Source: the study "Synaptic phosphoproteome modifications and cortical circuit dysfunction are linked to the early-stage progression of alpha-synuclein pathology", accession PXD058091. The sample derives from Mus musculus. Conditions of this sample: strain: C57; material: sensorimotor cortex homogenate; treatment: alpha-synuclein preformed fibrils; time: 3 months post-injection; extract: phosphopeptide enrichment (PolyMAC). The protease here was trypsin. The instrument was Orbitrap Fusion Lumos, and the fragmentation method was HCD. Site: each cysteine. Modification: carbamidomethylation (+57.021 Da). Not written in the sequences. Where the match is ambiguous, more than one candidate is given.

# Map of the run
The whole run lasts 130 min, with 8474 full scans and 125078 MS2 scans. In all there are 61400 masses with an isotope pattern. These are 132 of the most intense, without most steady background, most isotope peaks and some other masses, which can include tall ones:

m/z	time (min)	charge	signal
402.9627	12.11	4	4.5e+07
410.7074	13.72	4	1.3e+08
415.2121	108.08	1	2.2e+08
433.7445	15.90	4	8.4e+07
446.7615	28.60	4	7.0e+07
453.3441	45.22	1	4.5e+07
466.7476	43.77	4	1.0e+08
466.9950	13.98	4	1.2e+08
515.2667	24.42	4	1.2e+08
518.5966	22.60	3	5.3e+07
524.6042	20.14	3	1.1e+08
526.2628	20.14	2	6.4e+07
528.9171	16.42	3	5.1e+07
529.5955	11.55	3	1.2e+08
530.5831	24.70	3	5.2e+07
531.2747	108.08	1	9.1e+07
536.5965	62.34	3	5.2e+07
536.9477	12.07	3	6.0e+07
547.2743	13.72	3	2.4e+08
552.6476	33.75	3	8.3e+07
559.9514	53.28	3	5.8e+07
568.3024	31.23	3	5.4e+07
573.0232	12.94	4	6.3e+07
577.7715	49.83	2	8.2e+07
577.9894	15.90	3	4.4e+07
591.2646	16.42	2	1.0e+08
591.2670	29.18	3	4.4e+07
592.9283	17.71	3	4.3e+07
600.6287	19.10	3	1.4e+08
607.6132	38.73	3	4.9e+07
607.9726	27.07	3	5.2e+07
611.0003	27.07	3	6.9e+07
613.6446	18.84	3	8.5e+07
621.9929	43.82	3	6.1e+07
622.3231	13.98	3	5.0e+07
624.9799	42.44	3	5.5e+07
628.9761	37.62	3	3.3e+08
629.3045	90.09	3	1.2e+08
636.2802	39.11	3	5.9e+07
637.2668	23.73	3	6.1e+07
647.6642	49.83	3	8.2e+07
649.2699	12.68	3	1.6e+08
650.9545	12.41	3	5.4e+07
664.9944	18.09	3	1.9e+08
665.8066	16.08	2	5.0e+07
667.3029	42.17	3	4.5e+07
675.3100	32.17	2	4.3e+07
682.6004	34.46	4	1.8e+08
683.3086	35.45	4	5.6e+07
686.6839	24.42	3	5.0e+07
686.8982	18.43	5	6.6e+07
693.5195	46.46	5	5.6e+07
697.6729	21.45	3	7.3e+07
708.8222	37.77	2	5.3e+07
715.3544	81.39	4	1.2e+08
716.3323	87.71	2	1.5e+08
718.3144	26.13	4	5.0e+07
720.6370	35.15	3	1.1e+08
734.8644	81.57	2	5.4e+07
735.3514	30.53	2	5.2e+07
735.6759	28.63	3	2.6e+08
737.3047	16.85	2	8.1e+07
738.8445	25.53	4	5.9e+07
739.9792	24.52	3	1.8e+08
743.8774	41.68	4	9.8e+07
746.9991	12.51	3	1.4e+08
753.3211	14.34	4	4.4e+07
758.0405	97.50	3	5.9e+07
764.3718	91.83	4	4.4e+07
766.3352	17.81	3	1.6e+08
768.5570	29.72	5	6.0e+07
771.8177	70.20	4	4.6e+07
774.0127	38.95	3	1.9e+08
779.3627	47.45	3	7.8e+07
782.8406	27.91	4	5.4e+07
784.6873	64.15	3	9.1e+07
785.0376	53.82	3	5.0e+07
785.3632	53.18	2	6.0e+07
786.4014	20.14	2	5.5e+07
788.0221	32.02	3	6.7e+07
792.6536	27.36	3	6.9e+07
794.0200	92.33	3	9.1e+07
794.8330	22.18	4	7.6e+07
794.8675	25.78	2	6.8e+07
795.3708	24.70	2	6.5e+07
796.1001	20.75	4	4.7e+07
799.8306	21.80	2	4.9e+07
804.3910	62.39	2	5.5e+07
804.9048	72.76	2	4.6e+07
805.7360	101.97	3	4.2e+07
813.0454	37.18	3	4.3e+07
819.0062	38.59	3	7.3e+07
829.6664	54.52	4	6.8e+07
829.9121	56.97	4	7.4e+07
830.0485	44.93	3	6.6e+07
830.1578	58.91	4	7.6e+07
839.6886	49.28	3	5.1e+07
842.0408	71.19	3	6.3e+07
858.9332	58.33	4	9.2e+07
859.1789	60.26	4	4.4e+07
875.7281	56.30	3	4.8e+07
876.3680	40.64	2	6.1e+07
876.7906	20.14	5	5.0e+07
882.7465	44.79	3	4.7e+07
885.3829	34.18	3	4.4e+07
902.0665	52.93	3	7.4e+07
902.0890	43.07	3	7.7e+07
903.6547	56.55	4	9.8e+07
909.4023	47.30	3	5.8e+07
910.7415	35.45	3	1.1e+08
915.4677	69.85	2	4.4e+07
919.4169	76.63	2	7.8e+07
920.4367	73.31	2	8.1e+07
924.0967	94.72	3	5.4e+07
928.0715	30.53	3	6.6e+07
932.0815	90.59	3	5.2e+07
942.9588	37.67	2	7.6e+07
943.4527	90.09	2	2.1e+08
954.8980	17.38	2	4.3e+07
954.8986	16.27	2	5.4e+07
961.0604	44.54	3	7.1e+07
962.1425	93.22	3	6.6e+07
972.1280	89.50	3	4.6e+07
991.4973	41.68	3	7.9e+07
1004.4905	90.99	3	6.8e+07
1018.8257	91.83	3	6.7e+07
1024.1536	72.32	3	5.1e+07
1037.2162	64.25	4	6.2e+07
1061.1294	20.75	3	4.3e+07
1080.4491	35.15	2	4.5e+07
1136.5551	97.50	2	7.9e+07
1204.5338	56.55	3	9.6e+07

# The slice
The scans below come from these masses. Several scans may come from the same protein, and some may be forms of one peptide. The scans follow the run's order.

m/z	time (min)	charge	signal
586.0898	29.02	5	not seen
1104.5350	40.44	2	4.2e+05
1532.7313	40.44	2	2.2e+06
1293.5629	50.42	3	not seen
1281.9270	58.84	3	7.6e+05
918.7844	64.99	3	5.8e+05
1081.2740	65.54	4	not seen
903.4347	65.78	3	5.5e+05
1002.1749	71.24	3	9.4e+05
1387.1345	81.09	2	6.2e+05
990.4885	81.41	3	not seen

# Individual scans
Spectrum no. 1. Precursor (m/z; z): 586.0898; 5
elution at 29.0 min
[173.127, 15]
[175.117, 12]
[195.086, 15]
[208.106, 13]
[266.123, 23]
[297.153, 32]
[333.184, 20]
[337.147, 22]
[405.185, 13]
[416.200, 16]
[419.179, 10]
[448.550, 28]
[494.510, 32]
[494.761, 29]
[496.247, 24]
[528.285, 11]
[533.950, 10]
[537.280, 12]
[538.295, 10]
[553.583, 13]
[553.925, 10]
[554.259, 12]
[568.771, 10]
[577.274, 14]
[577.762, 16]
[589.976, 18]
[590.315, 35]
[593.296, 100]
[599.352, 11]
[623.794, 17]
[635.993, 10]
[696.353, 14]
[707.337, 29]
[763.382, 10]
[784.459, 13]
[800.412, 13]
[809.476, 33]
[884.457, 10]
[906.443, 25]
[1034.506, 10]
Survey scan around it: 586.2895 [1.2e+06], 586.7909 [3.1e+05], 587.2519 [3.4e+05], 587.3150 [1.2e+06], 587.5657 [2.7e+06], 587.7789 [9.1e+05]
Peak labels: 175.117 -> y1+, 195.086 -> b2+, 297.153 -> y5++, 333.184 -> y3+, 496.247 -> y4+, 533.950 -> b15+++, 589.976 -> b17+++, 590.315 -> b17+++ M+1, 593.296 -> y5+, 707.337 -> y6+, 800.412 -> b15++, 884.457 -> b17++
Call: GHSAQIAKPVRPGHYPASS(+79.97)PTNPYGTR
Match confidence: 60%
Alternative assignments: GHSAQIAKPVRPGHYPAS(+79.97)SPTNPYGTR (prob. 15%); GHSAQIAKPVRPGHYPASSPT(+79.97)NPYGTR (prob. 10%)
These differ only in where the modification sits.
Source protein: Kinesin heavy chain isoform 5A (Kif5a, P33175)

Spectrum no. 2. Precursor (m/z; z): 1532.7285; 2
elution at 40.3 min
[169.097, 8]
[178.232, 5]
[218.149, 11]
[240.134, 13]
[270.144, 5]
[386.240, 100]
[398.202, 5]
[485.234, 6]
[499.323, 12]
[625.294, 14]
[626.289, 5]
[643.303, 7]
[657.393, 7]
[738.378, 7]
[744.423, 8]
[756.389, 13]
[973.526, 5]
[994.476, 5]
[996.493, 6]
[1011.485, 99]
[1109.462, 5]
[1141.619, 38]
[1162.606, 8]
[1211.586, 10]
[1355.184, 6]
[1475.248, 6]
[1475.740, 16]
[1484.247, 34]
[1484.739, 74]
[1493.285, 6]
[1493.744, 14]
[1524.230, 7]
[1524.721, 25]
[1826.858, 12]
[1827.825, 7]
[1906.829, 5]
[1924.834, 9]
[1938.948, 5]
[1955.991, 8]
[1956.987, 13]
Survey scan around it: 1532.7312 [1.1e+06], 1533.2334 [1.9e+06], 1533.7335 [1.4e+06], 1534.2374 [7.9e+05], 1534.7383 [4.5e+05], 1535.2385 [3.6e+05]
Peak labels: 169.097 -> int(PA), 218.149 -> y2+, 240.134 -> int(PAA), 270.144 -> int(ATP), 386.240 -> y4+, 398.202 -> int(PATQ), 485.234 -> int(PATQS), 499.323 -> y5+, 657.393 -> y7+, 744.423 -> y8+, 973.526 -> y10+, 1011.485 -> b11-H3PO4+, 1109.462 -> b11+, 1141.619 -> y12+, 1938.948 -> y20-NH3+, 1955.991 -> y20+, 1956.987 -> y20+ M+1
Call: S(+79.97)ATPATDGRATPATEESTVPATQSSALPAAK
Match confidence: 80%
Source protein: CaM kinase-like vesicle-associated protein (Camkv, Q3UHL1), if the peptide is right

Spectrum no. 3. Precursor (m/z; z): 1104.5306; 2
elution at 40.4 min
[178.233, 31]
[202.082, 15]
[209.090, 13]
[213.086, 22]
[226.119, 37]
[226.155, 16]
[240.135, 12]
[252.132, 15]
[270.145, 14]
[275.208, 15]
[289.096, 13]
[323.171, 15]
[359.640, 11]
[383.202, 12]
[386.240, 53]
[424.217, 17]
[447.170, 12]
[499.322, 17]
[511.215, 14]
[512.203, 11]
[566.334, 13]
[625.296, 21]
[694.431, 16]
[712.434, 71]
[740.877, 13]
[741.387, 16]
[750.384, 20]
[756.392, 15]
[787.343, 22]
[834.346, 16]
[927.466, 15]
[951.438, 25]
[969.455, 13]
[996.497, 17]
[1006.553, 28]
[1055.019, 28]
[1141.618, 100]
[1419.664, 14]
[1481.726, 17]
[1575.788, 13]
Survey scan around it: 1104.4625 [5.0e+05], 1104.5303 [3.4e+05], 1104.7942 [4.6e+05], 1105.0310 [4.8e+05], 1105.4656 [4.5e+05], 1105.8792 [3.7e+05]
Peak labels: 240.135 -> int(PAA), 252.132 -> b3-H2O+, 270.145 -> b3+, 323.171 -> b4-H2O+, 386.240 -> y4+, 424.217 -> b5-H2O+, 447.170 -> int(TEES), 499.322 -> y5+, 787.343 -> b8+, 969.455 -> b10-H3PO4+, 1141.618 -> y12+
Call: ATPATEEST(+79.97)VPATQSSALPAAK
Match confidence: 25%
Alternative assignments: ATPATEES(+79.97)TVPATQSSALPAAK (prob. 15%); AT(+79.97)PATEESTVPATQSSALPAAK (prob. 15%); ATPAT(+79.97)EESTVPATQSSALPAAK (prob. 5%)
These differ only in where the modification sits.
Source protein: CaM kinase-like vesicle-associated protein (Camkv, Q3UHL1), if the peptide is right

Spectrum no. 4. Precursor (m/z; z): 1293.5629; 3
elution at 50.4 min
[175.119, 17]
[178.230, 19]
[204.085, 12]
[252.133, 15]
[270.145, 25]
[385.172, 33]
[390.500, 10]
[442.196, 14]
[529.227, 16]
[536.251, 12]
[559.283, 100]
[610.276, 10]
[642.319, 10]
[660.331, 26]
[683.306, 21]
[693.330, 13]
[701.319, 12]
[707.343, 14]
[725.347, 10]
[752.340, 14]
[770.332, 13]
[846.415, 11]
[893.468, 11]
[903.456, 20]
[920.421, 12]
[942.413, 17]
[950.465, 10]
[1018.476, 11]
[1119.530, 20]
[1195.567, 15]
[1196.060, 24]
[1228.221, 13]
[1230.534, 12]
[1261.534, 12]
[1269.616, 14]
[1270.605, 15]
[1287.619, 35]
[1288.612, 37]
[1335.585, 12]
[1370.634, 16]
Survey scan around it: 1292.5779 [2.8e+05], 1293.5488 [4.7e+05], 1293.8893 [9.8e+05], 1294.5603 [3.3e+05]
Peak labels: 175.119 -> y1+, 252.133 -> int(PAT-H2O), 270.145 -> int(PAT), 385.172 -> int(PATD), 442.196 -> int(PATDG), 529.227 -> int(PATDGS), 559.283 -> y5+, 642.319 -> y6-H2O+, 660.331 -> y6+, 683.306 -> b8-H3PO4+, 770.332 -> b9-H3PO4+, 903.456 -> y9+, 942.413 -> b11-H3PO4+, 1018.476 -> y10+, 1119.530 -> y11+, 1269.616 -> y13-H2O+, 1270.605 -> y13-NH3+, 1287.619 -> y13+, 1288.612 -> y13+ M+1, 1335.585 -> y27++
Call: SAT(+79.97)PATDGSATPATDGSVTPATDGSIT(+79.97)PATDGSVTPATDR picked at isotope +1
Match confidence: 25%
Alternative assignments: S(+79.97)ATPATDGSATPATDGSVTPATDGSIT(+79.97)PATDGSVTPATDR picked at isotope +1 (prob. 15%); SATPATDGSAT(+79.97)PATDGSVTPATDGSIT(+79.97)PATDGSVTPATDR picked at isotope +1 (prob. 15%); SATPAT(+79.97)DGSATPATDGSVTPATDGSIT(+79.97)PATDGSVTPATDR picked at isotope +1 (prob. 5%)
These differ only in where the modification sits.
Source protein: CaM kinase-like vesicle-associated protein (Camkv, Q3UHL1), if the peptide is right

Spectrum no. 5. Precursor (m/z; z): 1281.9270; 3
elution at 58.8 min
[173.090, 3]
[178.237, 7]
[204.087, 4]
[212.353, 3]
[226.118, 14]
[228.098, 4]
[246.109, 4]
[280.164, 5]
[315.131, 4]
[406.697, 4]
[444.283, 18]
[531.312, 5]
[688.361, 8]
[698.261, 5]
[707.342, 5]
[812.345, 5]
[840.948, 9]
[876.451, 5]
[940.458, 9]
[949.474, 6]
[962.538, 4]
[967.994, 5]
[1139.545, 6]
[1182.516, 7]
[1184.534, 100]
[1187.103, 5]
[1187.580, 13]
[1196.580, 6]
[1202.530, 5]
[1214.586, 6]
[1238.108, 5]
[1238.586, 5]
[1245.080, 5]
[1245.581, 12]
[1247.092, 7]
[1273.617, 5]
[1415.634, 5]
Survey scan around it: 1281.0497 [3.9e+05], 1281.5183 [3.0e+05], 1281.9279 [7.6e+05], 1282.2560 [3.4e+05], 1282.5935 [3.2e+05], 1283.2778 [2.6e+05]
Peak labels: 228.098 -> b3-H2O+, 246.109 -> b3+, 315.131 -> b4-H2O+, 444.283 -> y4+, 531.312 -> y5+, 698.261 -> b7+, 840.948 -> y16++, 1182.516 -> b11+, 1196.580 -> y12-H2O+, 1214.586 -> y12+, 1245.080 -> y24++, 1245.581 -> y24++ M+1
Call: SASSYSDIEEIATPDSSAPSS(+79.97)PKLQHGSTETASPSIK picked at isotope +1
Match confidence: 30%
Alternative assignments: SASSYSDIEEIATPDSS(+79.97)APSSPKLQHGSTETASPSIK picked at isotope +1 (prob. 10%); SASSYSDIEEIATPDS(+79.97)SAPSSPKLQHGSTETASPSIK picked at isotope +1 (prob. 5%); SASSYSDIEEIATPDSSAPS(+79.97)SPKLQHGSTETASPSIK picked at isotope +1 (prob. 5%)
These differ only in where the modification sits.
Source protein: Neuron navigator 1 (Nav1, Q8CH77), if the peptide is right

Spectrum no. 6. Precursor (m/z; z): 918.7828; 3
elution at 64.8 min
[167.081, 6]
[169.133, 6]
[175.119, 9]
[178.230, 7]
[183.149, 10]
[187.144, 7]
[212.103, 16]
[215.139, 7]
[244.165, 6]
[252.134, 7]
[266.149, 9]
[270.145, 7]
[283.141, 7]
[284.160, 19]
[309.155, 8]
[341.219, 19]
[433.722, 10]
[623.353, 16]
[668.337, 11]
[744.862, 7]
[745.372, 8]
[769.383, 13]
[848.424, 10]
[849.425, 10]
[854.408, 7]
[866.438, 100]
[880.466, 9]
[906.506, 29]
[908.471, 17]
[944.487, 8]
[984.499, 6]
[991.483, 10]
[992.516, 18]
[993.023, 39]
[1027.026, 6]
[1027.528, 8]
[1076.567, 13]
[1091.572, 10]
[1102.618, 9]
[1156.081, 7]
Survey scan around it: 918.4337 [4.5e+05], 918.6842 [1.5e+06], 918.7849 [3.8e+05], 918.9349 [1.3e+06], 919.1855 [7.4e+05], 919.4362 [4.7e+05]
Peak labels: 244.165 -> y2+, 341.219 -> y3+, 623.353 -> y6+, 906.506 -> y9+, 1102.618 -> y11+
Call: YDIPATAATATS(+79.97)PTPNPVPSVPANPPK
Match confidence: 25%
Alternative assignments: YDIPATAATATSPT(+79.97)PNPVPSVPANPPK (prob. 20%)
These differ only in where the modification sits.
Source protein: Host cell factor 1 (Hcfc1, Q61191), if the peptide is right

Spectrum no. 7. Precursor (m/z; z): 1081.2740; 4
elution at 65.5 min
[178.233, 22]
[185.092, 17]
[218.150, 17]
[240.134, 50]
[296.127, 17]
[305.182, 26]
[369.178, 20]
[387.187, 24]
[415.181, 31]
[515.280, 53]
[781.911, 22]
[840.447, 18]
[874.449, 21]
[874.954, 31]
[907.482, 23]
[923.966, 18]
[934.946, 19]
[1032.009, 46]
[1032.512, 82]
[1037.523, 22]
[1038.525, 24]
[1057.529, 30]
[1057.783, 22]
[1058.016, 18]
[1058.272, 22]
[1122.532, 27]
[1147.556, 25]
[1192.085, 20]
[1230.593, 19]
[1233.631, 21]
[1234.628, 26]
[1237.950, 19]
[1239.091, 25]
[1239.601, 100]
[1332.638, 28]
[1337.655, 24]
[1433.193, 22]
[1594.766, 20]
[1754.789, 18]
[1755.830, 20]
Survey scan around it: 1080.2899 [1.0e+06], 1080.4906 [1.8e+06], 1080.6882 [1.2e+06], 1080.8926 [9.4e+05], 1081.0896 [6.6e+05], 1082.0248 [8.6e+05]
Peak labels: 185.092 -> b3-H2O++, 218.150 -> y2+, 240.134 -> b2-H2O+, 305.182 -> y3+, 369.178 -> b3-H2O+, 387.187 -> b3+, 415.181 -> int(PSET), 515.280 -> b4+, 840.447 -> b7+, 874.449 -> b15-H3PO4++, 874.954 -> b15-H3PO4++ M+1, 907.482 -> y9+, 1032.009 -> y19++, 1032.512 -> y19++ M+1, 1037.523 -> b9-H3PO4+, 1038.525 -> b9-H3PO4+ M+1, 1230.593 -> y23-NH3++, 1233.631 -> b11-H3PO4+, 1234.628 -> b11-H3PO4+ M+1, 1239.091 -> y23++, 1337.655 -> y13+
Call: KEEKPEVQS(+79.97)PVKAEWPSETPVLCQQCGGRPGVTFTSAK
Match confidence: 90%
Source protein: (E3-independent) E2 ubiquitin-conjugating enzyme UBE2O (Ube2o, Q6ZPJ3)

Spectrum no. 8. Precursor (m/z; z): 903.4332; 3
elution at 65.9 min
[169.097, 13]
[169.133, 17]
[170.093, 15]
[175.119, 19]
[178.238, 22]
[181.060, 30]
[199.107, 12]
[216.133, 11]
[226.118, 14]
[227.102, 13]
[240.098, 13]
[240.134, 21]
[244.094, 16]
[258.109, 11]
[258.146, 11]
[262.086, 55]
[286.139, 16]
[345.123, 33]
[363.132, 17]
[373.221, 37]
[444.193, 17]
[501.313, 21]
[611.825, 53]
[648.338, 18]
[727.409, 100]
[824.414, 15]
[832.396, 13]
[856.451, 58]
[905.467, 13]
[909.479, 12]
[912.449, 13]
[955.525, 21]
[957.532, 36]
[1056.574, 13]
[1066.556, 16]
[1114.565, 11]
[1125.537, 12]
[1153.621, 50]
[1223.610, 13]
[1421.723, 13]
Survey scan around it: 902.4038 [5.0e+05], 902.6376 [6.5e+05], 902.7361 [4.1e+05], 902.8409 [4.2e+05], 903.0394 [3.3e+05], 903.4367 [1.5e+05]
Peak labels: 175.119 -> y1+, 199.107 -> int(PT), 227.102 -> int(EP), 240.098 -> int(EQ-H2O), 240.134 -> int(EK-H2O), 258.109 -> int(EQ), 258.146 -> int(EK), 262.086 -> b2+, 286.139 -> int(SPT), 345.123 -> b3-H2O+, 363.132 -> b3+, 373.221 -> y3+, 444.193 -> b4-H2O+, 501.313 -> y4+, 611.825 -> y11-H3PO4++, 727.409 -> y6+, 832.396 -> b7+, 856.451 -> y7+, 955.525 -> y8+, 1056.574 -> y9+, 1153.621 -> y10+
Call: NM(+15.99)TVEQLLTGSPTS(+79.97)PTVEPEKPTR
Match confidence: 75%
Alternative assignments: NM(+15.99)TVEQLLTGS(+79.97)PTSPTVEPEKPTR (prob. 15%)
These differ only in where the modification sits.
Source protein: (E3-independent) E2 ubiquitin-conjugating enzyme UBE2O (Ube2o, Q6ZPJ3)

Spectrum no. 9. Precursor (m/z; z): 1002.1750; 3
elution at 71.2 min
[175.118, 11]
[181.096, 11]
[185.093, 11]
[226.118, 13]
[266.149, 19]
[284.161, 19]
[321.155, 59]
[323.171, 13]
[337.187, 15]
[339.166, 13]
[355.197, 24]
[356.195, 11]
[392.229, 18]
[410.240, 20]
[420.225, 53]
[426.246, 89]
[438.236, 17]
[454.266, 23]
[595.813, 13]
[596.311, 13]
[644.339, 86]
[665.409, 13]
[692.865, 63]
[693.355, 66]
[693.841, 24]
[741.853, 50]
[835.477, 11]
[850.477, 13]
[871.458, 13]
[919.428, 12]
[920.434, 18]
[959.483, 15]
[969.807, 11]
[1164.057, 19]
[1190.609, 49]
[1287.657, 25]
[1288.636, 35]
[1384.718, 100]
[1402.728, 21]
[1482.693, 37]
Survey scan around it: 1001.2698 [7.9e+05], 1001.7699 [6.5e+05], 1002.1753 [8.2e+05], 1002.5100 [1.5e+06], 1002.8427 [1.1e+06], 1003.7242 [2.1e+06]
Peak labels: 175.118 -> y1+, 185.093 -> int(PS), 266.149 -> int(PSV-H2O), 284.161 -> int(PSV), 339.166 -> int(PGPS), 355.197 -> b4-H2O+, 426.246 -> y4+, 438.236 -> int(PGPSV), 454.266 -> b5-H2O+, 595.813 -> y11-H3PO4++, 596.311 -> y11-H3PO4++ M+1, 644.339 -> y12-H3PO4++, 692.865 -> y13-H3PO4++, 741.853 -> y13++, 835.477 -> y8-H3PO4+, 871.458 -> b9-H2O+, 1190.609 -> y11-H3PO4+, 1287.657 -> y12-H3PO4+, 1384.718 -> y13-H3PO4+, 1482.693 -> y13+
Call: AVTTVTQSTPVPGPSVPPPEELQVS(+79.97)PGPR
Match confidence: 60%
Source protein: Host cell factor 1 (Hcfc1, Q61191), if the peptide is right

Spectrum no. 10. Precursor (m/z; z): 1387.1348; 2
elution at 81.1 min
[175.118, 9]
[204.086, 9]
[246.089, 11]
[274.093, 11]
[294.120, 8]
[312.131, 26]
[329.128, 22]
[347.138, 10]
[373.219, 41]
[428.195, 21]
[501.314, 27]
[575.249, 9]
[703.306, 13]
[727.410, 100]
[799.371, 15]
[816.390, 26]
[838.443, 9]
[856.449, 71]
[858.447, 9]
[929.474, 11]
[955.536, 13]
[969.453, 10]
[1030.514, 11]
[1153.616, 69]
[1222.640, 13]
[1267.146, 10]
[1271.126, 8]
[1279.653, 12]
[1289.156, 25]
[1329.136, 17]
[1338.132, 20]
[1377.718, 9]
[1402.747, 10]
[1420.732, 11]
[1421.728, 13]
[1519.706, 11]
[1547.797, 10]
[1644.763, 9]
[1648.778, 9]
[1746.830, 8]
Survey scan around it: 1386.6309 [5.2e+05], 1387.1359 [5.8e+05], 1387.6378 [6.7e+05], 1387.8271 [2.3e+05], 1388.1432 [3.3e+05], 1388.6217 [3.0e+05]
Peak labels: 175.118 -> y1+, 246.089 -> b2+, 329.128 -> b3-H2O+, 347.138 -> b3+, 373.219 -> y3+, 428.195 -> b4-H2O+, 501.314 -> y4+, 575.249 -> b5+, 703.306 -> b6+, 727.410 -> y6+, 799.371 -> b7-NH3+, 816.390 -> b7+, 838.443 -> y7-H2O+, 856.449 -> y7+, 929.474 -> b8+, 1030.514 -> b9+, 1153.616 -> y10+, 1222.640 -> y11-H3PO4+, 1420.732 -> y13-H3PO4+, 1421.728 -> y13-H3PO4+ M+1, 1644.763 -> y15-H3PO4+
Call: NMTVEQLLTGS(+79.97)PTS(+79.97)PTVEPEKPTR picked at isotope +1
Match confidence: 90%
Source protein: (E3-independent) E2 ubiquitin-conjugating enzyme UBE2O (Ube2o, Q6ZPJ3)

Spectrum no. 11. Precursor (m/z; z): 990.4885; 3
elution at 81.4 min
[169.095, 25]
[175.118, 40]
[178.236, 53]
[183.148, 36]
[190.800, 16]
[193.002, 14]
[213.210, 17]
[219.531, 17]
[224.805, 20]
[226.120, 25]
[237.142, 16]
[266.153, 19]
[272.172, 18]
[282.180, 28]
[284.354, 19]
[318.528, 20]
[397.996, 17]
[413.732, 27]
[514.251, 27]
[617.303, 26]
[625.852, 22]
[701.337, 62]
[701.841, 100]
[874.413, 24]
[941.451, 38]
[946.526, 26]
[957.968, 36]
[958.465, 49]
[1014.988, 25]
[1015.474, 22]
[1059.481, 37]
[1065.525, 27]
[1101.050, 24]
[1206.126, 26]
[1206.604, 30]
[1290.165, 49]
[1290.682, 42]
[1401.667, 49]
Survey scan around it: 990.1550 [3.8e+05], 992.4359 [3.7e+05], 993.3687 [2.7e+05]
Peak labels: no assignments
Call: no peptide assigned

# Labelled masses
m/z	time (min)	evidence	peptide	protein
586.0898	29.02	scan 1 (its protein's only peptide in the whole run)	GHSAQIAKPVRPGHYPASS(+79.97)PTNPYGTR (site uncertain)	Kif5a (rests on one peptide)
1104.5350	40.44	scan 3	ATPATEEST(+79.97)VPATQSSALPAAK (only a guess)	Camkv, if the peptide is right
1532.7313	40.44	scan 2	S(+79.97)ATPATDGRATPATEESTVPATQSSALPAAK (uncertain)	Camkv, if the peptide is right
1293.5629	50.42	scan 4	SAT(+79.97)PATDGSATPATDGSVTPATDGSIT(+79.97)PATDGSVTPATDR picked at isotope +1 (only a guess)	Camkv, if the peptide is right
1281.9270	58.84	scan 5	SASSYSDIEEIATPDSSAPSS(+79.97)PKLQHGSTETASPSIK picked at isotope +1 (only a guess)	Nav1, if the peptide is right
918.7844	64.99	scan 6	YDIPATAATATS(+79.97)PTPNPVPSVPANPPK (only a guess)	Hcfc1, if the peptide is right
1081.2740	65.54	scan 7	KEEKPEVQS(+79.97)PVKAEWPSETPVLCQQCGGRPGVTFTSAK	Ube2o
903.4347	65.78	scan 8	NM(+15.99)TVEQLLTGSPTS(+79.97)PTVEPEKPTR (site uncertain)	Ube2o
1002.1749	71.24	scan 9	AVTTVTQSTPVPGPSVPPPEELQVS(+79.97)PGPR (uncertain)	Hcfc1, if the peptide is right
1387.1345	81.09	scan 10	NMTVEQLLTGS(+79.97)PTS(+79.97)PTVEPEKPTR picked at isotope +1	Ube2o
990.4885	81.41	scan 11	no label	-

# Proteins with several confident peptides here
- Scans 7, 8 and 10: 2 peptides of (E3-independent) E2 ubiquitin-conjugating enzyme UBE2O (Ube2o, Q6ZPJ3). These scans cover residues 823-846 and 885-922 of its 1288 residues.